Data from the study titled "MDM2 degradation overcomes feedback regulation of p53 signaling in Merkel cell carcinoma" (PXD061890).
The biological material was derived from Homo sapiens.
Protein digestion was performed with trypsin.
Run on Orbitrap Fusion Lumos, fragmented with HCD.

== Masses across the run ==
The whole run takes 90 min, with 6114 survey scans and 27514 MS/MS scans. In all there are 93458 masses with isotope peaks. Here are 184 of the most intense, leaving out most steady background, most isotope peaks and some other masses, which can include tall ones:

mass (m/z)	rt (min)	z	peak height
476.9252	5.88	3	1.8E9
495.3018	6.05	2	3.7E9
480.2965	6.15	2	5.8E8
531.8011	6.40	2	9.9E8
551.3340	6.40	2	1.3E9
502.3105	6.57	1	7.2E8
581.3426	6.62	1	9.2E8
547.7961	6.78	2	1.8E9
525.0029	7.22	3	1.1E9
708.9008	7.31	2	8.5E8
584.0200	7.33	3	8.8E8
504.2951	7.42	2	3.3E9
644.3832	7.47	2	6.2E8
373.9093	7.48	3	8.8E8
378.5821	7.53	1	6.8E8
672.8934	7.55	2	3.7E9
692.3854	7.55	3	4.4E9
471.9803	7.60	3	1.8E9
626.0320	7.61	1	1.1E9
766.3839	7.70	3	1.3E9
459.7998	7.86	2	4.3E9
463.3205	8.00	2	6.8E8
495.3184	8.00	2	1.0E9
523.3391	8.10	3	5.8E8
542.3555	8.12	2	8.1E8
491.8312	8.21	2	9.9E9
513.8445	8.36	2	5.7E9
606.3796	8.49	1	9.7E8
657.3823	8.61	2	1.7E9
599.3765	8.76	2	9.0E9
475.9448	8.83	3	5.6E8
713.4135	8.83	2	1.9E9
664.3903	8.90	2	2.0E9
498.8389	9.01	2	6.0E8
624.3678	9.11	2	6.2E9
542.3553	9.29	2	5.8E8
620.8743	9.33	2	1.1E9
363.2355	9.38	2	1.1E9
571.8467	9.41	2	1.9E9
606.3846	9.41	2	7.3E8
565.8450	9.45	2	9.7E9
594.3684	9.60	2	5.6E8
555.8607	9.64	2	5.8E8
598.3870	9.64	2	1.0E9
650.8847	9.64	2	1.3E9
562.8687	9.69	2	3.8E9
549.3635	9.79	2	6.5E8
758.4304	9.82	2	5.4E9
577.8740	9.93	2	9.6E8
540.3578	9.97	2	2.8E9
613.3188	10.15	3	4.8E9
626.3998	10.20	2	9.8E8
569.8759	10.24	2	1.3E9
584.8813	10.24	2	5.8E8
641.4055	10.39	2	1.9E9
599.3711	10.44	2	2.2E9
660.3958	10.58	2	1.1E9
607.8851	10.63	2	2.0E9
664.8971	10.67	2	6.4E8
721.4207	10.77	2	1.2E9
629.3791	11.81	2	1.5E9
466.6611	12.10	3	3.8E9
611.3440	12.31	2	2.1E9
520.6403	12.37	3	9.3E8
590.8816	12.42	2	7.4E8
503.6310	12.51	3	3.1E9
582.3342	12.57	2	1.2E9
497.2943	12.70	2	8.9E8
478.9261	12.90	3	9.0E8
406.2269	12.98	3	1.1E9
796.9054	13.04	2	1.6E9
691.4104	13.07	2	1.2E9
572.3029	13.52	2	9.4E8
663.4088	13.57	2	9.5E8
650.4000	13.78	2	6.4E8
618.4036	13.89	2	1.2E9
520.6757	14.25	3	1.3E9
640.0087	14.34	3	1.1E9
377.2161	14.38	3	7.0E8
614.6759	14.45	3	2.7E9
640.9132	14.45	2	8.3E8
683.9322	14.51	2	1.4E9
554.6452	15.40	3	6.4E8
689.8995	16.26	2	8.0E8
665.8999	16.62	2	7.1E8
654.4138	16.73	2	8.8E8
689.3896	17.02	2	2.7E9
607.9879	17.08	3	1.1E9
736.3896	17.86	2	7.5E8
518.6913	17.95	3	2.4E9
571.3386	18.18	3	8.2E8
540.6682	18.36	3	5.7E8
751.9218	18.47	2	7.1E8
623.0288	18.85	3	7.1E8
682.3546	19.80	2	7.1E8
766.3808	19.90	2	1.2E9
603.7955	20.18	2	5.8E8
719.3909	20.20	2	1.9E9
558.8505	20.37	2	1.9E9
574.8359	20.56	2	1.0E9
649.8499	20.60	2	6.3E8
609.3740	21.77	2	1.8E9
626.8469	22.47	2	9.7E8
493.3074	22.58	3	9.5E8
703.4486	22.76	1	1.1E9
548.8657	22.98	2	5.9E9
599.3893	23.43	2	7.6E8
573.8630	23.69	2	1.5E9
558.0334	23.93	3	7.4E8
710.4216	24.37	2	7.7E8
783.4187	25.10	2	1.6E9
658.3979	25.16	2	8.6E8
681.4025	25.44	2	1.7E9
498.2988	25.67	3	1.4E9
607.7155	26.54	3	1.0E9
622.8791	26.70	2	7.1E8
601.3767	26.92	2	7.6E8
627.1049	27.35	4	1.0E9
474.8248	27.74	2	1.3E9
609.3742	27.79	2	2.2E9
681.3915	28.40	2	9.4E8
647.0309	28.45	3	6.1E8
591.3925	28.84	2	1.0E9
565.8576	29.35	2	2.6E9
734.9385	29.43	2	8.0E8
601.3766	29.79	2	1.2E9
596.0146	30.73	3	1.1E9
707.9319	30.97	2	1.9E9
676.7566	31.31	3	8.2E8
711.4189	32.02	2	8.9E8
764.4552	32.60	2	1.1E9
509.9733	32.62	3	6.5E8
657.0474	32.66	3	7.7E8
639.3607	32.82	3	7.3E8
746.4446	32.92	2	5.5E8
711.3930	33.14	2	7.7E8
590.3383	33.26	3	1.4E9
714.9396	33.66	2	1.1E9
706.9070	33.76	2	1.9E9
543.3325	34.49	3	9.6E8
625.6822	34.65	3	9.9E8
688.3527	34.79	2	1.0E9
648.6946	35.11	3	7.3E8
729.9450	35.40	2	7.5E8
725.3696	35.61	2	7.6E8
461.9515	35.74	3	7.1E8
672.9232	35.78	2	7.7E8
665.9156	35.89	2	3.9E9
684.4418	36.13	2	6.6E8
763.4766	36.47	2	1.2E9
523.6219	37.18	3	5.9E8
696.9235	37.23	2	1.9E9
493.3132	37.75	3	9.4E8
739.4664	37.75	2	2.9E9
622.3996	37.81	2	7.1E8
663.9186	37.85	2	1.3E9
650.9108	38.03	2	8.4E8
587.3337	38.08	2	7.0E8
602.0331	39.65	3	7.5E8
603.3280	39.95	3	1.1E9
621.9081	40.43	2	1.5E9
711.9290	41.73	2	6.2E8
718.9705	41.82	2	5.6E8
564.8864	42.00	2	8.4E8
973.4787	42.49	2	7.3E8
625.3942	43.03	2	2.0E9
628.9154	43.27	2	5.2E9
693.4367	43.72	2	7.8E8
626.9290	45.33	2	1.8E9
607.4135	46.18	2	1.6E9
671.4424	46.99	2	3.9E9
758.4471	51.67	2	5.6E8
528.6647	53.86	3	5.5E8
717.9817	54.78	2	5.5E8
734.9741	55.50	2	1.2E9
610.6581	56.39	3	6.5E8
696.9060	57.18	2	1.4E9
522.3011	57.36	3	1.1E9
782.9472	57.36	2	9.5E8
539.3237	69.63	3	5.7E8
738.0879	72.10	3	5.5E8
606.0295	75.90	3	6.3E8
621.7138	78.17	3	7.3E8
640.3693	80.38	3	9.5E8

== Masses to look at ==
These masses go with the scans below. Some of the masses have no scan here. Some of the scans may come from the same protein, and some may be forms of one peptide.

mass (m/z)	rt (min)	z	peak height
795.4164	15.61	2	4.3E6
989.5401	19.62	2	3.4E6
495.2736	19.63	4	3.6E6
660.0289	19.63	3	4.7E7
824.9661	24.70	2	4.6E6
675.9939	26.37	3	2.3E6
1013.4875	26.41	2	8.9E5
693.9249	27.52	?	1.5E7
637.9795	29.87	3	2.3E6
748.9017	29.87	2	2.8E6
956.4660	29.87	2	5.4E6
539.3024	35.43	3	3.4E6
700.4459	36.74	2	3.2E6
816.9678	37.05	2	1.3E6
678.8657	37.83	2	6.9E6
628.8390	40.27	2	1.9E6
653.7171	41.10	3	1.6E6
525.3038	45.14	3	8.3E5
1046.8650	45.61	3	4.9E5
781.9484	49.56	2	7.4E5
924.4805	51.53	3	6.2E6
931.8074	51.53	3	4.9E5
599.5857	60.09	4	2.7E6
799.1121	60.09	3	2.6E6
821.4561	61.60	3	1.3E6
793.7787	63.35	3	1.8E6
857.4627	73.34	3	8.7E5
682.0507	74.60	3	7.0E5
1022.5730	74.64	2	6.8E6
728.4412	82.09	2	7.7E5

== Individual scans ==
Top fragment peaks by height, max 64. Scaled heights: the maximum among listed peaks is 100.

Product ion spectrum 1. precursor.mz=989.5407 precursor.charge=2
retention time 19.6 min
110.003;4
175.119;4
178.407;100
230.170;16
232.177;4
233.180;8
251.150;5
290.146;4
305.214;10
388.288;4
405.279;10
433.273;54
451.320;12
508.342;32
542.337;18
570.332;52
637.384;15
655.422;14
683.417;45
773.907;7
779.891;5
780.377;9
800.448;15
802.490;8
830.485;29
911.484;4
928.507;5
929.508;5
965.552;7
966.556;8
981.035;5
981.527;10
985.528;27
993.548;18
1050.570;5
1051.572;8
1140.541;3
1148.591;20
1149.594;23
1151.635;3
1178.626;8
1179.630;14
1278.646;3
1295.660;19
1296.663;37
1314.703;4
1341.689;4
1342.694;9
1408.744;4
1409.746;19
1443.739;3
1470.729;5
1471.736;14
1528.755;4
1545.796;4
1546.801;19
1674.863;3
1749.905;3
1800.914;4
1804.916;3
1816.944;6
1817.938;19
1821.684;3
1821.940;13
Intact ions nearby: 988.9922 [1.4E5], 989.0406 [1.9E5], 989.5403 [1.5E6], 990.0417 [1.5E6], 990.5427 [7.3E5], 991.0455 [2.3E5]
What each peak is: 451.320 [y1 +K(tmtpro)] | 508.342 [y2 +G] | 637.384 [y3 +E] | 800.448 [y4 +Y] | 928.507 [y5 +Q] | 985.528 [y6 +G] | 1148.591 [y7 +Y] | 1295.660 [y8 +F] | 1408.744 [y9 +L] | 1545.796 [y10 +H] | 433.273 [b1 +(tmtpro)-Q] | 570.332 [b2 +H] | 683.417 [b3 +L] | 830.485 [b4 +F] | 993.548 [b5 +Y] | 1050.570 [b6 +G] | 1178.626 [b7 +Q] | 1341.689 [b8 +Y] | 1470.729 [b9 +E] | 911.484 [y5-NH3] | 405.279 [a1] | 542.337 [a2] | 655.422 [a3] | 802.490 [a4] | 965.552 [a5] | 251.150 [int HL] | 305.214 [cleaved tag] | 929.508 [y5 13C] | 966.556 [a5 13C] | 1149.594 [y7 13C]
Putative peptide: (tmtpro)-QHLFYGQYEGK(tmtpro) (0.99)
Source protein: Importin-9 (IPO9, Q96P70)

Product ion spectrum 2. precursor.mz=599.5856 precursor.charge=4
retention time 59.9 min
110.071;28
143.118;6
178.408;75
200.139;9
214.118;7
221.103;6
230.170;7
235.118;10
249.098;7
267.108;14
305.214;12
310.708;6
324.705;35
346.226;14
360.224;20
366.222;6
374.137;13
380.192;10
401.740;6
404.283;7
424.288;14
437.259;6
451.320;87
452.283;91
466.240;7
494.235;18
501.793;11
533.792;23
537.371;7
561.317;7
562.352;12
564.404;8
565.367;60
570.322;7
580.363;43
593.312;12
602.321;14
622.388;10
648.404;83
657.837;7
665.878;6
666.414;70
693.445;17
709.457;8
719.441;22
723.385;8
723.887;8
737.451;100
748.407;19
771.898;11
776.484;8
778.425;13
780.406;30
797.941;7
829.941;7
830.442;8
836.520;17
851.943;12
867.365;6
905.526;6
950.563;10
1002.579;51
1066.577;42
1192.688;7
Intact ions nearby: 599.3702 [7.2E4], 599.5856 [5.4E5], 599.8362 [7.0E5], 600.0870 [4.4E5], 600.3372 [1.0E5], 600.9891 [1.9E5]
What each peak is: 451.320 [y1 +K(tmtpro)] | 580.363 [y2 +E] | 693.445 [y3 +L] | 1066.577 [y6 +PEM(ox)] | 533.792 [y6(2+)] | 602.321 [y7(2+) +H] | 723.385 [y9(2+) +LE] | 780.406 [y10(2+) +N] | 829.941 [y11(2+) +V] | 452.283 [b1 +(tmtpro)-F] | 565.367 [b2 +L] | 666.414 [b3 +T] | 737.451 [b4 +A] | 836.520 [b5 +V] | 950.563 [b6 +N] | 1192.688 [b8 +LE] | 778.425 [b11(2+) +HPE] | 851.943 [b12(2+) +M(ox)] | 562.352 [y2-H2O] | 776.484 [y4-CH4SO] | 905.526 [y5-CH4SO] | 1002.579 [y6-CH4SO] | 501.793 [y6-CH4SO(2+)] | 570.322 [y7-CH4SO(2+)] | 593.312 [y7-H2O(2+)] | 657.837 [y8-H2O(2+)] | 748.407 [y10-CH4SO(2+)] | 771.898 [y10-NH3(2+)] | 797.941 [y11-CH4SO(2+)] | 648.404 [b3-H2O] | 719.441 [b4-H2O] | 424.288 [a1] | 537.371 [a2] | 709.457 [a4] | 214.118 [int VN] | 235.118 [int HP] | 249.098 [int EH-H2O] | 267.108 [int EH] | 374.137 [int PEM(ox)] | 380.192 [int LEH] | 494.235 [int NLEH] | 110.071 [H immonium] | 305.214 [cleaved tag] | 723.887 [y9(2+) 13C] | 830.442 [y11(2+) 13C]
Putative peptide: (tmtpro)-FLTAVNLEHPEM(ox)LEK(tmtpro) (0.99)
Source protein: Glutathione S-transferase kappa 1 (GSTK1, Q9Y2Q3)

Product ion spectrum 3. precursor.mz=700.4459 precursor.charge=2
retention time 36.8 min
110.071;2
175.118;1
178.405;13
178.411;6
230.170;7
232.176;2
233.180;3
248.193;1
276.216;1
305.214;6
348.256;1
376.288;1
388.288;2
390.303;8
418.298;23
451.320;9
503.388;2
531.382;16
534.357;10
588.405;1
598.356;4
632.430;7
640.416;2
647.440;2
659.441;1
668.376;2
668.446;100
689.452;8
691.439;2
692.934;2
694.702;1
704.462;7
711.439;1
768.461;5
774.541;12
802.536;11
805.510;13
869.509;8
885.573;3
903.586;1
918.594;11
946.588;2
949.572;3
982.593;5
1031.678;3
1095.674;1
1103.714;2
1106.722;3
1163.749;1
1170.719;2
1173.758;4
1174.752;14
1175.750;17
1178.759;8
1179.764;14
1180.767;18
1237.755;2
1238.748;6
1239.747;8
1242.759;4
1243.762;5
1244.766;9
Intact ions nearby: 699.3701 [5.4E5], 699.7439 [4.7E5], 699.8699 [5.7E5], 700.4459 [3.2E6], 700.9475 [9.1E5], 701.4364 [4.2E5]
What each peak is: 451.320 [y1 +K(tmtpro)] | 598.356 [y2 +M(ox)] | 711.439 [y3 +I] | 768.461 [y4 +G] | 869.509 [y5 +T] | 982.593 [y6 +I] | 418.298 [b1 +(tmtpro)-L] | 531.382 [b2 +I] | 632.430 [b3 +T] | 689.452 [b4 +G] | 802.536 [b5 +I] | 949.572 [b6 +M(ox)] | 534.357 [y2-CH4SO] | 647.440 [y3-CH4SO] | 704.462 [y4-CH4SO] | 805.510 [y5-CH4SO] | 918.594 [y6-CH4SO] | 885.573 [b6-CH4SO] | 390.303 [a1] | 503.388 [a2] | 774.541 [a5] | 668.446 [precursor-CH4SO(2+)] | 691.439 [precursor-H2O(2+)] | 305.214 [cleaved tag]
Putative peptide: (tmtpro)-LITGIM(ox)K(tmtpro) (0.99)
Source protein: Glutathione S-transferase kappa 1 (GSTK1, Q9Y2Q3)

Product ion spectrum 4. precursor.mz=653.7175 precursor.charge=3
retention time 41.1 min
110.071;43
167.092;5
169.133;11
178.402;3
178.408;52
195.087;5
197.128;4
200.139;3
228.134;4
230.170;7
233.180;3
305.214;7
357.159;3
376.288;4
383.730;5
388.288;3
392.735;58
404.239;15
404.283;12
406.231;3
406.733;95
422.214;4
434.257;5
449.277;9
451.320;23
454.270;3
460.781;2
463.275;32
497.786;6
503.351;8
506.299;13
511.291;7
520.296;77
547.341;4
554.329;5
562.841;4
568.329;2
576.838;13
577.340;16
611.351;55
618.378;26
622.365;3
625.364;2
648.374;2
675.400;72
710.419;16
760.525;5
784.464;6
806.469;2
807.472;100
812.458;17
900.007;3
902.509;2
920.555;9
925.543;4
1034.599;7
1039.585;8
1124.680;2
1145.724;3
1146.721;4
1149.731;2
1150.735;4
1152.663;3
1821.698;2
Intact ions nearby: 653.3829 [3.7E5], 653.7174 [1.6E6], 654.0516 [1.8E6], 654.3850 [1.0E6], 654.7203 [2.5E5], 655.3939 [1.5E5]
What each peak is: 451.320 [y1 +K(tmtpro)] | 611.351 [y2 +C(cam)] | 710.419 [y3 +V] | 807.472 [y4 +P] | 404.239 [y4(2+)] | 920.555 [y5 +L] | 460.781 [y5(2+)] | 1034.599 [y6 +N] | 404.283 [b1 +(tmtpro)-V] | 503.351 [b2 +V] | 618.378 [b3 +D] | 675.400 [b4 +G] | 812.458 [b5 +H] | 406.733 [b5(2+)] | 925.543 [b6 +L] | 463.275 [b6(2+)] | 1039.585 [b7 +N] | 520.296 [b7(2+)] | 1152.663 [b8 +L] | 576.838 [b8(2+)] | 625.364 [b9(2+) +P] | 454.270 [b6-H2O(2+)] | 511.291 [b7-H2O(2+)] | 568.329 [b8-NH3(2+)] | 376.288 [a1] | 784.464 [a5] | 1124.680 [a8] | 167.092 [int GH-CO] | 169.133 [int PV-CO] | 195.087 [int GH] | 197.128 [int PV] | 200.139 [int LN-CO] | 228.134 [int LN] | 357.159 [int PVC(cam)] | 422.214 [int GHLN] | 110.071 [H immonium] | 305.214 [cleaved tag] | 577.340 [b8(2+) 13C]
Putative peptide: (tmtpro)-VVDGHLNLPVC(cam)K(tmtpro) (0.99)
Source protein: General transcription factor 3C polypeptide 1 (GTF3C1, Q12789)

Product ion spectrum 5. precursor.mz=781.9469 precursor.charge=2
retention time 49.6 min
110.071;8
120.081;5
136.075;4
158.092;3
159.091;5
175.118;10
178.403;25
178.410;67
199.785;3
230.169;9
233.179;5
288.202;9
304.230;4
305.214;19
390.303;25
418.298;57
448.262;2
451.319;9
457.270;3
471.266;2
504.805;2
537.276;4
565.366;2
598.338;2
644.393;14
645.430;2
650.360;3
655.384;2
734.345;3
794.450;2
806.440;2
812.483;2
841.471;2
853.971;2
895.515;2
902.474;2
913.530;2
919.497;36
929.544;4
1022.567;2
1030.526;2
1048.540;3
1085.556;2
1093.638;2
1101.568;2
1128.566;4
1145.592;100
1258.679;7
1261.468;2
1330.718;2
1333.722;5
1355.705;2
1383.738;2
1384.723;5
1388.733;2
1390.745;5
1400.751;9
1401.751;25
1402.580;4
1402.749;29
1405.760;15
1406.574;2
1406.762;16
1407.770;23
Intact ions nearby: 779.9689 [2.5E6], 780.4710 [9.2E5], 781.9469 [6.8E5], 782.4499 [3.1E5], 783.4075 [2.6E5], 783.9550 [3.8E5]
What each peak is: 175.118 [y1 +R] | 537.276 [y5] | 650.360 [y6 +L] | 919.497 [y9 +PAT] | 1048.540 [y10 +E] | 1145.592 [y11 +P] | 418.298 [b1 +(tmtpro)-L] | 644.393 [b3 +PE] | 812.483 [b5 +PA] | 913.530 [b6 +T] | 158.092 [y1-NH3] | 902.474 [y9-NH3] | 1030.526 [y10-H2O] | 1128.566 [y11-NH3] | 895.515 [b6-H2O] | 390.303 [a1] | 120.081 [F immonium] | 305.214 [cleaved tag]
Putative peptide: (tmtpro)-LPEPATLGFSAR (0.99)
Source protein: Neural proliferation differentiation and control protein 1 (NPDC1, Q9NQX5)

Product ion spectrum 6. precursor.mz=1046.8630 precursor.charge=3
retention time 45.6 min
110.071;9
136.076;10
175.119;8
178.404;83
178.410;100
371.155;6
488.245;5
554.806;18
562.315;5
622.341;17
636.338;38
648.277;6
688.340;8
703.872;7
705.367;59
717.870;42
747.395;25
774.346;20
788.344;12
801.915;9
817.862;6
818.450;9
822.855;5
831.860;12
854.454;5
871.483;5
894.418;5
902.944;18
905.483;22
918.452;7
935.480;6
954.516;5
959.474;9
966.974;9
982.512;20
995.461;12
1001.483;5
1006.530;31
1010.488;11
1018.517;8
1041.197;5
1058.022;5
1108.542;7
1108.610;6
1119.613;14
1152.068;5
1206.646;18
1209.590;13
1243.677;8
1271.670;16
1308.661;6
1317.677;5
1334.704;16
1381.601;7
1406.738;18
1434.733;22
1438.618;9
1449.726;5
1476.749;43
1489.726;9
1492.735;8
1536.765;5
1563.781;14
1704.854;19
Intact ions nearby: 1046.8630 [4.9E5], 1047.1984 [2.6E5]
What each peak is: 175.119 [y1 +R] | 705.367 [y6] | 818.450 [y7 +I] | 905.483 [y8 +S] | 1006.530 [y9 +T] | 1119.613 [y10 +L] | 1206.646 [y11 +S] | 1334.704 [y12 +Q] | 1449.726 [y13 +D] | 1536.765 [y14 +S] | 1704.854 [y16 +PA] | 1108.610 [b7] | 554.806 [b7(2+)] | 1271.670 [b8 +Y] | 636.338 [b8(2+)] | 1434.733 [b9 +Y] | 717.870 [b9(2+)] | 801.915 [b11(2+) +PA] | 902.944 [b13(2+) +SD] | 966.974 [b14(2+) +Q] | 1010.488 [b15(2+) +S] | 688.340 [y6-NH3] | 1317.677 [y12-NH3] | 1001.483 [b15-H2O(2+)] | 1058.022 [b16-H2O(2+)] | 1108.542 [b17-H2O(2+)] | 1152.068 [b18-H2O(2+)] | 1243.677 [a8] | 1406.738 [a9] | 1041.197 [precursor-NH3(3+)] | 371.155 [int PASD] | 136.076 [Y immonium]
Putative peptide: (tmtpro)-TRPSYAQYYPASDQSLTSIPAFSQR (0.99)
Source protein: Helicase ARIP4 (RAD54L2, Q9Y4B4)

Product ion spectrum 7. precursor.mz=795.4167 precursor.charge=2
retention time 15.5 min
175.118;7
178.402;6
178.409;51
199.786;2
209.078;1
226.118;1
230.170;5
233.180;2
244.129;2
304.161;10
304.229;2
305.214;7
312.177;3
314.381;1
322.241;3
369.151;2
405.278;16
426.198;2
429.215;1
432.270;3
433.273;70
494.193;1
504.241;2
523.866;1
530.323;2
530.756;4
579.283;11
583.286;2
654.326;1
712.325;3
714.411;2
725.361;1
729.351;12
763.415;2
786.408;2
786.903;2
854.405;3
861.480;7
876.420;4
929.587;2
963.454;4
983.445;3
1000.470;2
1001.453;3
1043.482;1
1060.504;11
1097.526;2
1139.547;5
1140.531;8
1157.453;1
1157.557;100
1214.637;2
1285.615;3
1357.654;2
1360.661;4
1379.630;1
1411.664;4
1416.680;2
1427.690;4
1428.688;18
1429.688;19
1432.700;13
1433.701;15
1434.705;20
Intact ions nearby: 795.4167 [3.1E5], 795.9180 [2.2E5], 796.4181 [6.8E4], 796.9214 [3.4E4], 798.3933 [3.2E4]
What each peak is: 175.118 [y1 +R] | 304.161 [y2 +E] | 504.241 [y4 +AE] | 729.351 [y7 +PGA] | 876.420 [y8 +F] | 963.454 [y9 +S] | 1060.504 [y10 +P] | 530.756 [y10(2+)] | 1157.557 [y11 +P] | 579.283 [y11(2+)] | 433.273 [b1 +(tmtpro)-Q] | 530.323 [b2 +P] | 714.411 [b4 +PS] | 861.480 [b5 +F] | 712.325 [y7-NH3] | 1043.482 [y10-NH3] | 1139.547 [y11-H2O] | 1140.531 [y11-NH3] | 405.278 [a1] | 786.408 [precursor-H2O(2+)] | 786.903 [precursor-NH3(2+)] | 226.118 [int PGA] | 426.198 [int PGAAE] | 429.215 [int PPSF] | 583.286 [int PPSFPG] | 305.214 [cleaved tag]
Putative peptide: (tmtpro)-QPPSFPGAAEER (0.99)
Source protein: General transcription factor 3C polypeptide 1 (GTF3C1, Q12789)

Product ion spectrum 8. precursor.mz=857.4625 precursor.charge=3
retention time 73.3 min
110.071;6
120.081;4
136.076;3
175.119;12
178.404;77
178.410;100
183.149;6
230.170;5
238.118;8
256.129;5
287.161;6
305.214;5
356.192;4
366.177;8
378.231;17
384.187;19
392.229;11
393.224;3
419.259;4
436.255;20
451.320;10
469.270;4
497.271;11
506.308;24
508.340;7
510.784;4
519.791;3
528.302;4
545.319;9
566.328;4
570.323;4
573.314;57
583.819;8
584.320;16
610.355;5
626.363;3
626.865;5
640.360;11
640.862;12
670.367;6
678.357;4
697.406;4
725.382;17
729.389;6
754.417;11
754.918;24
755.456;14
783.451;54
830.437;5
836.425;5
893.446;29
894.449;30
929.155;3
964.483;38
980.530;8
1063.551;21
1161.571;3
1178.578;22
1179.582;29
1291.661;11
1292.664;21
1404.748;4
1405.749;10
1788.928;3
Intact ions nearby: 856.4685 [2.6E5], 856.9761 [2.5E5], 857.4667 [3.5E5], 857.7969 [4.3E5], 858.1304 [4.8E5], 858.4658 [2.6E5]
What each peak is: 175.119 [y1 +R] | 393.224 [y3 +AF] | 506.308 [y4 +I] | 678.357 [y6 +GD] | 836.425 [y8 +GT] | 893.446 [y9 +G] | 964.483 [y10 +A] | 1063.551 [y11 +V] | 1178.578 [y12 +D] | 1291.661 [y13 +L] | 1404.748 [y14 +L] | 436.255 [b1 +(tmtpro)-M] | 573.314 [b2 +H] | 287.161 [b2(2+)] | 670.367 [b3 +P] | 783.451 [b4 +L] | 392.229 [b4(2+)] | 469.270 [b6(2+) +PG] | 519.791 [b7(2+) +T] | 583.819 [b8(2+) +Q] | 640.360 [b9(2+) +L] | 754.417 [b11(2+) +LD] | 510.784 [b7-H2O(2+)] | 545.319 [a2] | 755.456 [a4] | 238.118 [int PGT-H2O] | 256.129 [int PGT] | 384.187 [int PGTQ] | 497.271 [int PGTQL] | 610.355 [int PGTQLL] | 110.071 [H immonium] | 120.081 [F immonium] | 305.214 [cleaved tag] | 640.862 [b9(2+) 13C] | 894.449 [y9 13C] | 1179.582 [y12 13C]
Putative peptide: (tmtpro)-MHPLPGTQLLDVAGGTGDIAFR (0.99)
Source protein: 2-methoxy-6-polyprenyl-1,4-benzoquinol methylase, mitochondrial (COQ5, Q5HYK3)

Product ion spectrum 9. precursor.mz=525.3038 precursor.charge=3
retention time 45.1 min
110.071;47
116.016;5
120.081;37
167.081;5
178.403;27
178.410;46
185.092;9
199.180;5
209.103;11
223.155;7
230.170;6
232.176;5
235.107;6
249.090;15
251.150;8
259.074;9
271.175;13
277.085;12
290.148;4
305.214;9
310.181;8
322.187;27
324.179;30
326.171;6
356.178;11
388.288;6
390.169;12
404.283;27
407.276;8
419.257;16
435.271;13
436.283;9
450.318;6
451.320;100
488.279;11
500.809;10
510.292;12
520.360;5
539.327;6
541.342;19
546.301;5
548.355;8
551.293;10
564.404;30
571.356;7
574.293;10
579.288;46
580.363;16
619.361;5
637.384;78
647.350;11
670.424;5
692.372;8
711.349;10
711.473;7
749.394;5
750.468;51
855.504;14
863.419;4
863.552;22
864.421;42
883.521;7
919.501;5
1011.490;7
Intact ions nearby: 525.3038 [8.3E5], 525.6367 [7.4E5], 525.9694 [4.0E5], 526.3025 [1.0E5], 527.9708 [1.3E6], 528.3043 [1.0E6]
What each peak is: 451.320 [y1 +K(tmtpro)] | 580.363 [y2 +E] | 637.384 [y3 +G] | 750.468 [y4 +L] | 863.552 [y5 +L] | 500.809 [y6(2+) +H] | 277.085 [b2 +M(ox)E] | 390.169 [b3 +L] | 574.293 [b5 +LA] | 711.349 [b6 +H] | 356.178 [b6(2+)] | 259.074 [b2-H2O] | 326.171 [b3-CH4SO] | 510.292 [b5-CH4SO] | 647.350 [b6-CH4SO] | 919.501 [b8-H2O] | 249.090 [a2] | 322.187 [int LAH] | 435.271 [int LLAH] | 110.071 [H immonium] | 305.214 [cleaved tag]
Putative peptide: M(ox)ELLAHLLGEK(tmtpro) (0.99)
Source protein: Glutathione S-transferase kappa 1 (GSTK1, Q9Y2Q3)

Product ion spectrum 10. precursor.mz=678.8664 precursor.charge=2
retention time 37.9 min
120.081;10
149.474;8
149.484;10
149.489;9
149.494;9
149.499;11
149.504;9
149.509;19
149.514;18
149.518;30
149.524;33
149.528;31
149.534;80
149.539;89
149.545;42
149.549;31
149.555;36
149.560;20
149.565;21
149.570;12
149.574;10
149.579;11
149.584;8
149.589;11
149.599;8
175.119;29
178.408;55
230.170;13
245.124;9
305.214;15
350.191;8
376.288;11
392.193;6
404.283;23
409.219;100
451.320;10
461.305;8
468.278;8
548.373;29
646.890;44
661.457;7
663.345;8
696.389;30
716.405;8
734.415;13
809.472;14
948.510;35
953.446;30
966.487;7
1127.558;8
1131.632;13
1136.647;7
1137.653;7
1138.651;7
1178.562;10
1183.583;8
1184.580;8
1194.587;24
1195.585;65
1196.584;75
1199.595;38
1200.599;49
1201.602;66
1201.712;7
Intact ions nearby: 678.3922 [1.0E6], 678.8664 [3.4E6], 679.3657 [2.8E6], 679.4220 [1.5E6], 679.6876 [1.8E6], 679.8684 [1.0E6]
What each peak is: 175.119 [y1 +R] | 409.219 [y3 +FS] | 953.446 [y8] | 404.283 [b1 +(tmtpro)-V] | 461.305 [b2 +G] | 734.415 [b4 +WS] | 948.510 [b6 +VD] | 245.124 [y2-NH3] | 392.193 [y3-NH3] | 716.405 [b4-H2O] | 376.288 [a1] | 120.081 [F immonium] | 305.214 [cleaved tag]
Putative peptide: (tmtpro)-VGWSVDFSR (0.98)
Source protein: Heterogeneous nuclear ribonucleoprotein U-like protein 2 (HNRNPUL2, Q1KMD3)

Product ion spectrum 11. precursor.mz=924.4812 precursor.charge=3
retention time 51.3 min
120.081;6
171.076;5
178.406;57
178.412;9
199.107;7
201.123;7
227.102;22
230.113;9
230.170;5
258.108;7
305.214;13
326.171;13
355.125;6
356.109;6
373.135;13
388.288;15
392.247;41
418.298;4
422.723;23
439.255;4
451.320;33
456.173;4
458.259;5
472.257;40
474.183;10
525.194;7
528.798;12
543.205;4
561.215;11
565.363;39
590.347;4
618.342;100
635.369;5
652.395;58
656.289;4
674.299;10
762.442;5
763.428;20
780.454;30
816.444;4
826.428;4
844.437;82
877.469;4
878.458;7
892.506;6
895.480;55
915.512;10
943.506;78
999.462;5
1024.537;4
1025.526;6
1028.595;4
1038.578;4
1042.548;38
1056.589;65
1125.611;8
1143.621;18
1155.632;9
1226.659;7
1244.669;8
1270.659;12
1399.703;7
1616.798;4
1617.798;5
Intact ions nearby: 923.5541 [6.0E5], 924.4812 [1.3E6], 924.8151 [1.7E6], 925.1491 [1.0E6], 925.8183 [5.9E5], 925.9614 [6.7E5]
What each peak is: 451.320 [y1 +K(tmtpro)] | 565.363 [y2 +N] | 652.395 [y3 +S] | 780.454 [y4 +Q] | 895.480 [y5 +D] | 1042.548 [y6 +F] | 1155.632 [y7 +L] | 1270.659 [y8 +D] | 1399.703 [y9 +E] | 392.247 [b1 +(tmtpro)-S] | 618.342 [b3 +PE] | 844.437 [b5 +PE] | 943.506 [b6 +V] | 1056.589 [b7 +L] | 1143.621 [b8 +S] | 1244.669 [b9 +T] | 1616.798 [b12 +QED] | 635.369 [y3-NH3] | 762.442 [y4-H2O] | 763.428 [y4-NH3] | 877.469 [y5-H2O] | 878.458 [y5-NH3] | 1024.537 [y6-H2O] | 1025.526 [y6-NH3] | 826.428 [b5-H2O] | 1038.578 [b7-H2O] | 1125.611 [b8-H2O] | 1226.659 [b9-H2O] | 590.347 [a3] | 816.444 [a5] | 915.512 [a6] | 1028.595 [a7] | 199.107 [int PE-CO] | 201.123 [int LS] | 227.102 [int PE] | 230.113 [int TQ] | 258.108 [int QE] | 326.171 [int PEV] | 355.125 [int QED-H2O] | 373.135 [int QED] | 439.255 [int PEVL] | 474.183 [int TQED] | 120.081 [F immonium] | 305.214 [cleaved tag] | 1617.798 [b12 13C]
Putative peptide: (tmtpro)-SPEPEVLSTQEDLFDQSNK(tmtpro) (0.99)
Source protein: TP53-binding protein 1 (TP53BP1, Q12888)

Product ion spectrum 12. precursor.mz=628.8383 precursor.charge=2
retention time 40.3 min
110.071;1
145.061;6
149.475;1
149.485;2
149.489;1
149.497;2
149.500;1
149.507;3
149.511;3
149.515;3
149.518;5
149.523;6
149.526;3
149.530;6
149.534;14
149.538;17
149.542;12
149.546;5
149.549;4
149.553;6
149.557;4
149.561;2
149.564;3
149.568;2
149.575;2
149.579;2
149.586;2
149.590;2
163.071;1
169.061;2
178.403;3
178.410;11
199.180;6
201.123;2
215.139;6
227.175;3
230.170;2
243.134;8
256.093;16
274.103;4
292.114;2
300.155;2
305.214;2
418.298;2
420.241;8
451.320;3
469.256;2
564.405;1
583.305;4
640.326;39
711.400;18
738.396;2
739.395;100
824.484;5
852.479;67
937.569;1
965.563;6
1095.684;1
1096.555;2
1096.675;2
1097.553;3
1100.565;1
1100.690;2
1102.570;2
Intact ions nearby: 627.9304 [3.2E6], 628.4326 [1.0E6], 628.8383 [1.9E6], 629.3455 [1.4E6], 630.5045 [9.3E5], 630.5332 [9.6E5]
What each peak is: 163.071 [y2 +GS] | 292.114 [y3 +E] | 420.241 [b1 +(tmtpro)-D] | 583.305 [b2 +Y] | 640.326 [b3 +G] | 739.395 [b4 +V] | 852.479 [b5 +L] | 965.563 [b6 +L] | 145.061 [y2-H2O] | 274.103 [y3-H2O] | 711.400 [a4] | 824.484 [a5] | 937.569 [a6] | 199.180 [int LL-CO] | 215.139 [int LE-CO] | 227.175 [int LL] | 243.134 [int LE] | 300.155 [int LEG] | 305.214 [cleaved tag]
Putative peptide: (tmtpro)-DYGVLLEGS (0.99)
Source protein: Thioredoxin-dependent peroxide reductase, mitochondrial (PRDX3, P30048)

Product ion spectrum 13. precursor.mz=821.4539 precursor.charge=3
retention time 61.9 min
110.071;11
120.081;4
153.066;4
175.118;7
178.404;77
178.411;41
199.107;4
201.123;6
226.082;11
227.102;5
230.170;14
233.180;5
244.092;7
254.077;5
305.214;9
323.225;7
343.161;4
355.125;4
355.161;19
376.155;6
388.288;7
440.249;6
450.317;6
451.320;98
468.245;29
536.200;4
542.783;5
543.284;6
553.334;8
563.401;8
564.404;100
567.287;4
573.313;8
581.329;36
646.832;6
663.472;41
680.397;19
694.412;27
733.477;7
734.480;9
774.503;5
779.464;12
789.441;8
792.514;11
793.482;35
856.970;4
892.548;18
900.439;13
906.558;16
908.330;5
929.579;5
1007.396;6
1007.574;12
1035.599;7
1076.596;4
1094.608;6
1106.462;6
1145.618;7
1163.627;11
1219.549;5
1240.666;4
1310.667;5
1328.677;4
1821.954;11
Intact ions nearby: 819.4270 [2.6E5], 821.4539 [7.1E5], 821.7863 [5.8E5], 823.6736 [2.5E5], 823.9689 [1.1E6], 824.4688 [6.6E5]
What each peak is: 451.320 [y1 +K(tmtpro)] | 564.404 [y2 +I] | 663.472 [y3 +V] | 792.514 [y4 +E] | 906.558 [y5 +N] | 1035.599 [y6 +E] | 468.245 [b4] | 581.329 [b5 +I] | 694.412 [b6 +I] | 793.482 [b7 +V] | 892.548 [b8 +V] | 1007.574 [b9 +D] | 1094.608 [b10 +S] | 1328.677 [b12 +SM(ox)] | 774.503 [y4-H2O] | 1076.596 [b10-H2O] | 1163.627 [b11-H2O] | 1310.667 [b12-H2O] | 440.249 [a4] | 553.334 [a5] | 199.107 [int PE-CO] | 226.082 [int EN-H2O] | 227.102 [int PE] | 244.092 [int EN] | 343.161 [int VEN] | 355.161 [int PEQ] | 376.155 [int M(ox)VE] | 680.397 [int PEQIIV] | 305.214 [cleaved tag]
Putative peptide: IPEQIIVVDSSM(ox)VENEVIK(tmtpro) (0.99)
Source protein: General transcription factor 3C polypeptide 1 (GTF3C1, Q12789)

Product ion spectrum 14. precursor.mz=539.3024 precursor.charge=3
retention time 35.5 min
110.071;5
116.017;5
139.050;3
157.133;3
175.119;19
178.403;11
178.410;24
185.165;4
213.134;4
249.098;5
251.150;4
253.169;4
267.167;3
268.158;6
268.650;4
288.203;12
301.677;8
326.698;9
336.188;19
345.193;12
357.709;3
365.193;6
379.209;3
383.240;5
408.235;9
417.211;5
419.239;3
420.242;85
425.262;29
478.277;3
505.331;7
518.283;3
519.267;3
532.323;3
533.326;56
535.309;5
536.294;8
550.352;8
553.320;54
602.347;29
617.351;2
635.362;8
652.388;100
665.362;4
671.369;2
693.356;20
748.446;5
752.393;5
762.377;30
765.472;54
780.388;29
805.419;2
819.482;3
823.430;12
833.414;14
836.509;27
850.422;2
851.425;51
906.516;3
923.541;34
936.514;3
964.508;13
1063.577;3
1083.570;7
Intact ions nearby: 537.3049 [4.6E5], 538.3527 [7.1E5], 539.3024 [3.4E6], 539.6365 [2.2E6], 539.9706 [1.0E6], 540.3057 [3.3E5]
What each peak is: 175.119 [y1 +R] | 288.203 [y2 +L] | 425.262 [y3 +H] | 213.134 [y3(2+)] | 553.320 [y4 +Q] | 652.388 [y5 +V] | 326.698 [y5(2+)] | 765.472 [y6 +I] | 383.240 [y6(2+)] | 836.509 [y7 +A] | 923.541 [y8 +S] | 1083.570 [y9 +C(cam)] | 420.242 [b1 +(tmtpro)-D] | 533.326 [b2 +I] | 693.356 [b3 +C(cam)] | 780.388 [b4 +S] | 851.425 [b5 +A] | 964.508 [b6 +I] | 1063.577 [b7 +V] | 408.235 [y3-NH3] | 535.309 [y4-H2O] | 536.294 [y4-NH3] | 268.650 [y4-NH3(2+)] | 635.362 [y5-NH3] | 748.446 [y6-NH3] | 819.482 [y7-NH3] | 906.516 [y8-NH3] | 762.377 [b4-H2O] | 833.414 [b5-H2O] | 505.331 [a2] | 665.362 [a3] | 752.393 [a4] | 823.430 [a5] | 936.514 [a6] | 251.150 [int HL] | 365.193 [int VQH] | 379.209 [int QHL] | 478.277 [int IVQH] | 110.071 [H immonium]
Putative peptide: (tmtpro)-DIC(cam)SAIVQHLR (0.99)
Source protein: Zinc finger BED domain-containing protein 5 (ZBED5, Q49AG3)

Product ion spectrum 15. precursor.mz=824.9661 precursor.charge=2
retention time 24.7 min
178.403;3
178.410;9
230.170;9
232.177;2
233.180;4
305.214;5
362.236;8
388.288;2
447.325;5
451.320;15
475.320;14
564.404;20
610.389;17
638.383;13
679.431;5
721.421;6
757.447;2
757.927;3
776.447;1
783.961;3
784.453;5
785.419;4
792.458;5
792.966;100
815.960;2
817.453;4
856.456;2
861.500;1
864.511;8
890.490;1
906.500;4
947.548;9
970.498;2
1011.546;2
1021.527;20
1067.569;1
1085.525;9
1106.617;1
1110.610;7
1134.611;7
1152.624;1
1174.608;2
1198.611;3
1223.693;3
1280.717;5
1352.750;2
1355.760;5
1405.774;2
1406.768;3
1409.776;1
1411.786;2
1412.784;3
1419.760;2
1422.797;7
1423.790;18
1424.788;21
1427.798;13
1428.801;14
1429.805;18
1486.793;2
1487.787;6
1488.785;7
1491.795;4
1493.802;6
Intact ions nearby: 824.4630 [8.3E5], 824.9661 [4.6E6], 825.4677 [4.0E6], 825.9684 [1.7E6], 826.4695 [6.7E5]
What each peak is: 451.320 [y1 +K(tmtpro)] | 564.404 [y2 +L] | 679.431 [y3 +D] | 864.511 [y5 +AN] | 1011.546 [y6 +M(ox)] | 1174.608 [y7 +Y] | 362.236 [b1 +(tmtpro)-G] | 475.320 [b2 +L] | 638.383 [b3 +Y] | 785.419 [b4 +M(ox)] | 856.456 [b5 +A] | 970.498 [b6 +N] | 1085.525 [b7 +D] | 1198.611 [b8 +L] | 776.447 [y4-NH3] | 947.548 [y6-CH4SO] | 1110.610 [y7-CH4SO] | 1223.693 [y8-CH4SO] | 721.421 [b4-CH4SO] | 792.458 [b5-CH4SO] | 906.500 [b6-CH4SO] | 1021.527 [b7-CH4SO] | 1134.611 [b8-CH4SO] | 447.325 [a2] | 610.389 [a3] | 792.966 [precursor-CH4SO(2+)] | 815.960 [precursor-H2O(2+)] | 305.214 [cleaved tag]
Putative peptide: (tmtpro)-GLYM(ox)ANDLK(tmtpro) (0.99)
Source protein: Glutathione S-transferase kappa 1 (GSTK1, Q9Y2Q3)

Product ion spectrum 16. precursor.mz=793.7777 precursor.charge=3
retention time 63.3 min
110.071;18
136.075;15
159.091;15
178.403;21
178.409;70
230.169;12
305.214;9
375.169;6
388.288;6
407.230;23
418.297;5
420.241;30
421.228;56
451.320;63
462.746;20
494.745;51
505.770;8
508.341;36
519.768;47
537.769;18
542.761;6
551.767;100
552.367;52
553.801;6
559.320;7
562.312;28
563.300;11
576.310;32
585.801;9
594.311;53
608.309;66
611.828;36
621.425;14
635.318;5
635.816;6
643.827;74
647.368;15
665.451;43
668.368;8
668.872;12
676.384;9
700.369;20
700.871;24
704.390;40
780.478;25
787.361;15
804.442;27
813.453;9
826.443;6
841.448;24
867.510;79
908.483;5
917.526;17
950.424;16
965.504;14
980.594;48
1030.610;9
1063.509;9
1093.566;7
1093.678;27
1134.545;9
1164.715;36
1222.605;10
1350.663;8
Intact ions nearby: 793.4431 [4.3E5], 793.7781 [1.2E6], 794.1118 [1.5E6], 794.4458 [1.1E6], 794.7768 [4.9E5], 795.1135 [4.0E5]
What each peak is: 451.320 [y1 +K(tmtpro)] | 552.367 [y2 +T] | 665.451 [y3 +L] | 780.478 [y4 +D] | 867.510 [y5 +S] | 980.594 [y6 +L] | 1093.678 [y7 +L] | 1164.715 [y8 +A] | 420.241 [b1 +(tmtpro)-N(deam)] | 647.368 [b4 +GGL] | 704.390 [b5 +G] | 841.448 [b6 +H] | 421.228 [b6(2+)] | 494.745 [b7(2+) +M(ox)] | 551.767 [b8(2+) +N] | 608.309 [b9(2+) +I] | 643.827 [b10(2+) +A] | 700.369 [b11(2+) +L] | 542.761 [b8-H2O(2+)] | 635.318 [b10-NH3(2+)] | 813.453 [a6] | 375.169 [int M(ox)NI] | 110.071 [H immonium] | 305.214 [cleaved tag] | 635.816 [b10-NH3(2+) 13C] | 700.871 [b11(2+) 13C]
Putative peptide: (tmtpro)-N(deam)GGLGHM(ox)NIALLSDLTK(tmtpro) (0.99)
Source protein: Thioredoxin-dependent peroxide reductase, mitochondrial (PRDX3, P30048)

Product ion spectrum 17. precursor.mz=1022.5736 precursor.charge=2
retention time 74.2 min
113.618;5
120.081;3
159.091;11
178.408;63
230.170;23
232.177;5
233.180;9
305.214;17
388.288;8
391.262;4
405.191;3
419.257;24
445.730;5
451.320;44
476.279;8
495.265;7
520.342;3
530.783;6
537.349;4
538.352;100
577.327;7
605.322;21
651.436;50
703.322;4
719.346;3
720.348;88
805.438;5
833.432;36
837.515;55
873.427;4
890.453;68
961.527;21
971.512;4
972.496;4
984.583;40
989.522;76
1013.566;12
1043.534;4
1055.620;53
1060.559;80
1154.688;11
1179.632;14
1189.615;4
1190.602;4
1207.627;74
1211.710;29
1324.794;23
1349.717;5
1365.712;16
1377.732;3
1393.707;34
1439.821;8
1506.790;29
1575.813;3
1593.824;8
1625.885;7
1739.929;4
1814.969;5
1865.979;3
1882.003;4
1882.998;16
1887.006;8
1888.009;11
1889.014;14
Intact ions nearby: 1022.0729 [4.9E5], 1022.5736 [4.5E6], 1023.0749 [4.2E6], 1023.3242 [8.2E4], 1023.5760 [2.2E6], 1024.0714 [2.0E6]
What each peak is: 451.320 [y1 +K(tmtpro)] | 538.352 [y2 +S] | 651.436 [y3 +I] | 837.515 [y4 +W] | 984.583 [y5 +F] | 1055.620 [y6 +A] | 1154.688 [y7 +V] | 1211.710 [y8 +G] | 1324.794 [y9 +L] | 1439.821 [y10 +D] | 1625.885 [y12 +GE] | 419.257 [b1 +(tmtpro)-N] | 476.279 [b2 +G] | 605.322 [b3 +E] | 720.348 [b4 +D] | 833.432 [b5 +L] | 890.453 [b6 +G] | 989.522 [b7 +V] | 1060.559 [b8 +A] | 1207.627 [b9 +F] | 1393.707 [b10 +W] | 1506.790 [b11 +I] | 1593.824 [b12 +S] | 520.342 [y2-H2O] | 703.322 [b4-NH3] | 873.427 [b6-NH3] | 971.512 [b7-H2O] | 972.496 [b7-NH3] | 1043.534 [b8-NH3] | 1189.615 [b9-H2O] | 1190.602 [b9-NH3] | 1575.813 [b12-H2O] | 391.262 [a1] | 577.327 [a3] | 805.438 [a5] | 961.527 [a7] | 1179.632 [a9] | 1365.712 [a10] | 1013.566 [precursor-H2O(2+)] | 405.191 [int AFW] | 120.081 [F immonium] | 159.091 [W immonium] | 305.214 [cleaved tag]
Putative peptide: (tmtpro)-NGEDLGVAFWISK(tmtpro) (0.99)
Source protein: Heterogeneous nuclear ribonucleoprotein U-like protein 2 (HNRNPUL2, Q1KMD3)

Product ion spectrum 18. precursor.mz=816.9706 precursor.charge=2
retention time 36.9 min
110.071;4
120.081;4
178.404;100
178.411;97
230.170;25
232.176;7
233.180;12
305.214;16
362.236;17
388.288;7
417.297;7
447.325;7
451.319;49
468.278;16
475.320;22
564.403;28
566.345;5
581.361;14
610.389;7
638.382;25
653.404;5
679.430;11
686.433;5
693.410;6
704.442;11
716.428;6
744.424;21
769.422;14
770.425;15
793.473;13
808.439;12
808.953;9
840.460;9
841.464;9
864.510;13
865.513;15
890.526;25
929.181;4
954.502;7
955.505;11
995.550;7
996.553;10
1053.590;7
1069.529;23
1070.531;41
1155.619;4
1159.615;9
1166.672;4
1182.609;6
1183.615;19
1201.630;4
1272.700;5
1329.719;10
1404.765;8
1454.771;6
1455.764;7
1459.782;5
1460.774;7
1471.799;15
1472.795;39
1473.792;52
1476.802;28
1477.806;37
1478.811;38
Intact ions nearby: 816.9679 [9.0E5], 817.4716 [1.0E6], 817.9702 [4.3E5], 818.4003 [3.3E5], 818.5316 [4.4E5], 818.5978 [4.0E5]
Compared with scan 15, this peptide measures about 15.99 Da lighter. The peaks in common include scan 15's b1, b2, b3, y1, y2, y3 and y5. Shifted by that mass: scan 15's b4 to 769.422, b5 to 840.460, b6 to 954.502, b7 to 1069.529, b8 to 1182.609.
What each peak is: 451.319 [y1 +K(tmtpro)] | 564.403 [y2 +L] | 679.430 [y3 +D] | 793.473 [y4 +N] | 864.510 [y5 +A] | 995.550 [y6 +M] | 362.236 [b1 +(tmtpro)-G] | 475.320 [b2 +L] | 638.382 [b3 +Y] | 769.422 [b4 +M] | 840.460 [b5 +A] | 954.502 [b6 +N] | 1069.529 [b7 +D] | 1182.609 [b8 +L] | 447.325 [a2] | 610.389 [a3] | 305.214 [cleaved tag] | 841.464 [b5 13C]
Putative peptide: (tmtpro)-GLYMANDLK(tmtpro) (0.99)
Source protein: Glutathione S-transferase kappa 1 (GSTK1, Q9Y2Q3)

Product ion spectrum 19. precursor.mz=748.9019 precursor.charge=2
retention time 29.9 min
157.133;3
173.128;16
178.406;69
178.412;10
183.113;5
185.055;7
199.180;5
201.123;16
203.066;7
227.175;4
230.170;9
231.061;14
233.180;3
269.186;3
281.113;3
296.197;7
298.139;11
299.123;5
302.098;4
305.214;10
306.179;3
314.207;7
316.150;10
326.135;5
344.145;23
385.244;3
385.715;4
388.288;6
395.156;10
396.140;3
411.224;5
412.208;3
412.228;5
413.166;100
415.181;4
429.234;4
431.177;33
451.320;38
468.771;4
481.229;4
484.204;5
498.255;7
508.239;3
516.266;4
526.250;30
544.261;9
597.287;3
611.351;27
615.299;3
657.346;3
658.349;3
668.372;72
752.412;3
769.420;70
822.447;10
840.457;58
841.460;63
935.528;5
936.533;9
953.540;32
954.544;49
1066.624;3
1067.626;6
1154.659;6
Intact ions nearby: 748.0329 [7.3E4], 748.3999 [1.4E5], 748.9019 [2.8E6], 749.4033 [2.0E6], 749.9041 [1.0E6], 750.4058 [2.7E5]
What each peak is: 451.320 [y1 +K(tmtpro)] | 611.351 [y2 +C(cam)] | 668.372 [y3 +G] | 769.420 [y4 +T] | 840.457 [y5 +A] | 953.540 [y6 +L] | 1066.624 [y7 +I] | 231.061 [b2 +DD] | 344.145 [b3 +I] | 431.177 [b4 +S] | 544.261 [b5 +I] | 657.346 [b6 +L] | 822.447 [y5-H2O] | 935.528 [y6-H2O] | 326.135 [b3-H2O] | 413.166 [b4-H2O] | 526.250 [b5-H2O] | 203.066 [a2] | 316.150 [a3] | 516.266 [a5] | 173.128 [int IS-CO] | 183.113 [int IS-H2O] | 199.180 [int IL-CO] | 201.123 [int IS] | 227.175 [int IL] | 296.197 [int ISI-H2O] | 314.207 [int ISI] | 385.244 [int SILA] | 429.234 [int DISI] | 305.214 [cleaved tag]
Putative peptide: DDISILATGC(cam)K(tmtpro) (0.99)
Source protein: TP53-binding protein 1 (TP53BP1, Q12888)

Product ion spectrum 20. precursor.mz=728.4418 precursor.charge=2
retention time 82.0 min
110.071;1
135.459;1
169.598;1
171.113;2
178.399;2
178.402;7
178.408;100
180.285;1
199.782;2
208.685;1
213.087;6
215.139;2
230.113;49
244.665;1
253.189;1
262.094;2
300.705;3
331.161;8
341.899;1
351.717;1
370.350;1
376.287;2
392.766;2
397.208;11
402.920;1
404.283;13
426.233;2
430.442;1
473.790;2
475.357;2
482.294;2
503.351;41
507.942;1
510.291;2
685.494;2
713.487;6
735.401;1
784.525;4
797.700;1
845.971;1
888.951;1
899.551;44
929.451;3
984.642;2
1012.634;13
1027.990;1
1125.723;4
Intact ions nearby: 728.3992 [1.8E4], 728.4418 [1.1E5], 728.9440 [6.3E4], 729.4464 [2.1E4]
What each peak is: 230.113 [y2 +PN] | 331.161 [y3 +T] | 404.283 [b1 +(tmtpro)-V] | 503.351 [b2 +V] | 713.487 [b4 +PL] | 784.525 [b5 +A] | 899.551 [b6 +D] | 1012.634 [b7 +I] | 1125.723 [b8 +I] | 213.087 [y2-NH3] | 426.233 [y4-H2O] | 376.287 [a1] | 475.357 [a2] | 685.494 [a4] | 984.642 [a7] | 215.139 [int IT] | 397.208 [int PLAD] | 510.291 [int PLADI]
Putative peptide: (tmtpro)-VVPLADIITPN (0.99)
Source protein: Pyridoxal kinase (PDXK, O00764)

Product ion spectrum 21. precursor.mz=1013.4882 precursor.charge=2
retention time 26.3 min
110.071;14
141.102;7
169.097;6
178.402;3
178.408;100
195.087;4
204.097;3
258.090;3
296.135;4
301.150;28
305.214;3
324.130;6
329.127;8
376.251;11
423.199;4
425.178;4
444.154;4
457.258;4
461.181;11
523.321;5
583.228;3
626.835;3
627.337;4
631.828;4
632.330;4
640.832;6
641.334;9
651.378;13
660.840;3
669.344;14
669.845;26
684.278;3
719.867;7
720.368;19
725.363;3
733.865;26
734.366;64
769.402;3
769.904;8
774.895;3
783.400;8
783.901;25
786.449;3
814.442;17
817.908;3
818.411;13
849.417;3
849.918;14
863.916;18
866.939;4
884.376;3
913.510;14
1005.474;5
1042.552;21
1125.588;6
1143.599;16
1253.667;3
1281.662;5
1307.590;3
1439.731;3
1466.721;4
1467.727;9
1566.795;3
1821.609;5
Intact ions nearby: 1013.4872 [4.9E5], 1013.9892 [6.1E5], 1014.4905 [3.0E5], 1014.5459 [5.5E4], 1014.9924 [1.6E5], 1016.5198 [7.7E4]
What each peak is: 204.097 [y2 +AN] | 301.150 [y3 +P] | 461.181 [y4 +C(cam)] | 376.251 [b1 +(tmtpro)-A] | 523.321 [b2 +F] | 651.378 [b3 +Q] | 814.442 [b4 +Y] | 913.510 [b5 +V] | 1042.552 [b6 +E] | 1143.599 [b7 +T] | 640.832 [b8(2+) +H] | 669.344 [b9(2+) +G] | 1466.721 [b10 +E] | 733.865 [b10(2+)] | 783.400 [b11(2+) +V] | 444.154 [y4-NH3] | 1125.588 [b7-H2O] | 631.828 [b8-H2O(2+)] | 786.449 [a4] | 296.135 [int THG] | 324.130 [int HGE] | 329.127 [int C(cam)PA] | 423.199 [int HGEV] | 425.178 [int ETHG] | 110.071 [H immonium] | 305.214 [cleaved tag] | 632.330 [b8-H2O(2+) 13C]
Putative peptide: (tmtpro)-AFQYVETHGEVC(cam)PAN (0.99)
Source protein: Thioredoxin-dependent peroxide reductase, mitochondrial (PRDX3, P30048)

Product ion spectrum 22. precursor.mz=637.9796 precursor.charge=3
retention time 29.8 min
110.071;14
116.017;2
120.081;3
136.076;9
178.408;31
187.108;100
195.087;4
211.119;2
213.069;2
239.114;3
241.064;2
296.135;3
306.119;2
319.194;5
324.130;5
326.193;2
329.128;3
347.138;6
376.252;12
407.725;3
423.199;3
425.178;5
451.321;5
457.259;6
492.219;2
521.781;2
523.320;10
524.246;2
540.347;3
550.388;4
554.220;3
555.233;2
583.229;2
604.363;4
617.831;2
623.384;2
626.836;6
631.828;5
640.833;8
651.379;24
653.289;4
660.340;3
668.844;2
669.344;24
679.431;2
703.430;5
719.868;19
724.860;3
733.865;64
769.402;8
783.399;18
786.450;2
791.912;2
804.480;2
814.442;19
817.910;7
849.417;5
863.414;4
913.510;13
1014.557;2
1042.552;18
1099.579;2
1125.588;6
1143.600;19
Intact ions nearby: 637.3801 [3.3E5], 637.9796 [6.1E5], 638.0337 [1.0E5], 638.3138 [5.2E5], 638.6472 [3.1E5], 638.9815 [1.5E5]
Compared with scan 21, the neutral mass is about 114.04 Da lighter. Shared peaks include that scan's b4, b5, b6, b7, b8(2+), b9(2+), b10(2+) and b11(2+). Shifted by that mass: scan 21's y3 to 187.108 (y2 here), y4 to 347.138 (y3 here).
What each peak is: 187.108 [y2 +PA] | 347.138 [y3 +C(cam)] | 376.252 [b1 +(tmtpro)-A] | 523.320 [b2 +F] | 651.379 [b3 +Q] | 814.442 [b4 +Y] | 913.510 [b5 +V] | 1042.552 [b6 +E] | 1143.600 [b7 +T] | 640.833 [b8(2+) +H] | 669.344 [b9(2+) +G] | 733.865 [b10(2+) +E] | 783.399 [b11(2+) +V] | 863.414 [b12(2+) +C(cam)] | 329.128 [y3-H2O] | 1125.588 [b7-H2O] | 631.828 [b8-H2O(2+)] | 660.340 [b9-H2O(2+)] | 724.860 [b10-H2O(2+)] | 623.384 [a3] | 786.450 [a4] | 1014.557 [a6] | 195.087 [int HG] | 211.119 [int TH-CO] | 239.114 [int TH] | 296.135 [int THG] | 306.119 [int HGE-H2O] | 324.130 [int HGE] | 423.199 [int HGEV] | 425.178 [int ETHG] | 110.071 [H immonium] | 120.081 [F immonium] | 136.076 [Y immonium]
Putative peptide: (tmtpro)-AFQYVETHGEVC(cam)PA (0.99)
Source protein: Thioredoxin-dependent peroxide reductase, mitochondrial (PRDX3, P30048)

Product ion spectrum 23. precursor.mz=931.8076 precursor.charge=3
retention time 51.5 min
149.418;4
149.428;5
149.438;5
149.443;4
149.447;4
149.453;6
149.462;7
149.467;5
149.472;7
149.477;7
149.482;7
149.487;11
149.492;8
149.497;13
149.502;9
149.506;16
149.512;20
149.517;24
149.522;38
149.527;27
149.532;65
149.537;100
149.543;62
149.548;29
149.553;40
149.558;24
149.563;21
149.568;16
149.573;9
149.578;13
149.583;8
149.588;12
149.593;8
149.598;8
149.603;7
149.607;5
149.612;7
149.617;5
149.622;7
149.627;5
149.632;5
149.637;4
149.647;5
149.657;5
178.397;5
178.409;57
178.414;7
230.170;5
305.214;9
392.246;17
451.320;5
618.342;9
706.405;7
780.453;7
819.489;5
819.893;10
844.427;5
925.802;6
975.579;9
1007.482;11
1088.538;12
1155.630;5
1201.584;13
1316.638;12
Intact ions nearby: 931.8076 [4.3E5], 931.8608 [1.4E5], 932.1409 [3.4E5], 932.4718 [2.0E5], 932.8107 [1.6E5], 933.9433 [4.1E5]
What each peak is: 451.320 [y1 +K(tmtpro)] | 780.453 [y4 +QSN] | 1155.630 [y7 +LFD] | 1088.538 [y16(2+)] | 1201.584 [y18(2+) +PE] | 392.246 [b1 +(tmtpro)-S] | 618.342 [b3 +PE] | 925.802 [precursor-H2O(3+)] | 305.214 [cleaved tag]
Putative peptide: (tmtpro)-SPEPEVLSTQEDLFDQSNK(tmtpro), carrying a sodium ion in place of a proton (+21.982 Da) at an undetermined site (0.40)
Source protein: TP53-binding protein 1 (TP53BP1, Q12888), if the peptide is right

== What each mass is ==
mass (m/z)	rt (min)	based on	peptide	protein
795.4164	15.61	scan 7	(tmtpro)-QPPSFPGAAEER	GTF3C1
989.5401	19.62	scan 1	(tmtpro)-QHLFYGQYEGK(tmtpro)	IPO9
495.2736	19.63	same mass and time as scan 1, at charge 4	(tmtpro)-QHLFYGQYEGK(tmtpro)	IPO9
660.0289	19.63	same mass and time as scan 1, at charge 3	(tmtpro)-QHLFYGQYEGK(tmtpro)	IPO9
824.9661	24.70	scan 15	(tmtpro)-GLYM(ox)ANDLK(tmtpro)	GSTK1
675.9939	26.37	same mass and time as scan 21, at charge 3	(tmtpro)-AFQYVETHGEVC(cam)PAN	PRDX3
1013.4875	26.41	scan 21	(tmtpro)-AFQYVETHGEVC(cam)PAN	PRDX3
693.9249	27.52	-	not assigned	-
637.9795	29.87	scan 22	(tmtpro)-AFQYVETHGEVC(cam)PA	PRDX3
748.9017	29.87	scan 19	DDISILATGC(cam)K(tmtpro)	TP53BP1
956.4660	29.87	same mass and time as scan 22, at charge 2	(tmtpro)-AFQYVETHGEVC(cam)PA	PRDX3
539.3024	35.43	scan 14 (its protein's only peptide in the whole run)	(tmtpro)-DIC(cam)SAIVQHLR	ZBED5 (rests on one peptide)
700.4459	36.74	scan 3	(tmtpro)-LITGIM(ox)K(tmtpro)	GSTK1
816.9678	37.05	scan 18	(tmtpro)-GLYMANDLK(tmtpro)	GSTK1
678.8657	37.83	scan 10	(tmtpro)-VGWSVDFSR	HNRNPUL2
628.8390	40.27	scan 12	(tmtpro)-DYGVLLEGS	PRDX3
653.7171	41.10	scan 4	(tmtpro)-VVDGHLNLPVC(cam)K(tmtpro)	GTF3C1
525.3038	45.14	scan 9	M(ox)ELLAHLLGEK(tmtpro)	GSTK1
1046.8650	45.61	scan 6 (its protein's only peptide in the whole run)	(tmtpro)-TRPSYAQYYPASDQSLTSIPAFSQR	RAD54L2 (rests on one peptide)
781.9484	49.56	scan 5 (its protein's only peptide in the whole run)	(tmtpro)-LPEPATLGFSAR	NPDC1 (rests on one peptide)
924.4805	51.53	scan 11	(tmtpro)-SPEPEVLSTQEDLFDQSNK(tmtpro)	TP53BP1
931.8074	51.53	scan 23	(tmtpro)-SPEPEVLSTQEDLFDQSNK(tmtpro) + a sodium ion in place of a proton (+21.982 Da) (site open) (only a guess)	TP53BP1, if the peptide is right
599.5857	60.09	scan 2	(tmtpro)-FLTAVNLEHPEM(ox)LEK(tmtpro)	GSTK1
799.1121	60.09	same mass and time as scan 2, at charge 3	(tmtpro)-FLTAVNLEHPEM(ox)LEK(tmtpro)	GSTK1
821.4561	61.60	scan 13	IPEQIIVVDSSM(ox)VENEVIK(tmtpro)	GTF3C1
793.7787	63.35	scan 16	(tmtpro)-N(deam)GGLGHM(ox)NIALLSDLTK(tmtpro)	PRDX3
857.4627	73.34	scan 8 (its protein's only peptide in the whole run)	(tmtpro)-MHPLPGTQLLDVAGGTGDIAFR	COQ5 (rests on one peptide)
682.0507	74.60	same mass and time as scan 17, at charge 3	(tmtpro)-NGEDLGVAFWISK(tmtpro)	HNRNPUL2
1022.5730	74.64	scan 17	(tmtpro)-NGEDLGVAFWISK(tmtpro)	HNRNPUL2
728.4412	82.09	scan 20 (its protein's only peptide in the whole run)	(tmtpro)-VVPLADIITPN	PDXK (rests on one peptide)

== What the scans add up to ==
- Scans 2, 3, 9, 15 and 18: 4 peptides of Glutathione S-transferase kappa 1 (GSTK1, Q9Y2Q3). These scans cover residues 43-49, 63-71, 102-116 and 203-213 of its 226 residues.
- Scans 4, 7 and 13: 3 peptides of General transcription factor 3C polypeptide 1 (GTF3C1, Q12789). These scans cover residues 531-542, 1586-1604 and 1989-2000 of its 2109 residues.
- Scans 10 and 17: 2 peptides of Heterogeneous nuclear ribonucleoprotein U-like protein 2 (HNRNPUL2, Q1KMD3). These scans cover residues 316-324 and 379-391 of its 747 residues.
- Scans 11 and 19: 2 peptides of TP53-binding protein 1 (TP53BP1, Q12888). These scans cover residues 294-312 and 595-605 of its 1972 residues. Scan 23 may belong here too.
- Scans 12, 16, 21 and 22: 4 peptides of Thioredoxin-dependent peroxide reductase, mitochondrial (PRDX3, P30048). These scans cover residues 150-166, 171-179 and 218-232 of its 256 residues.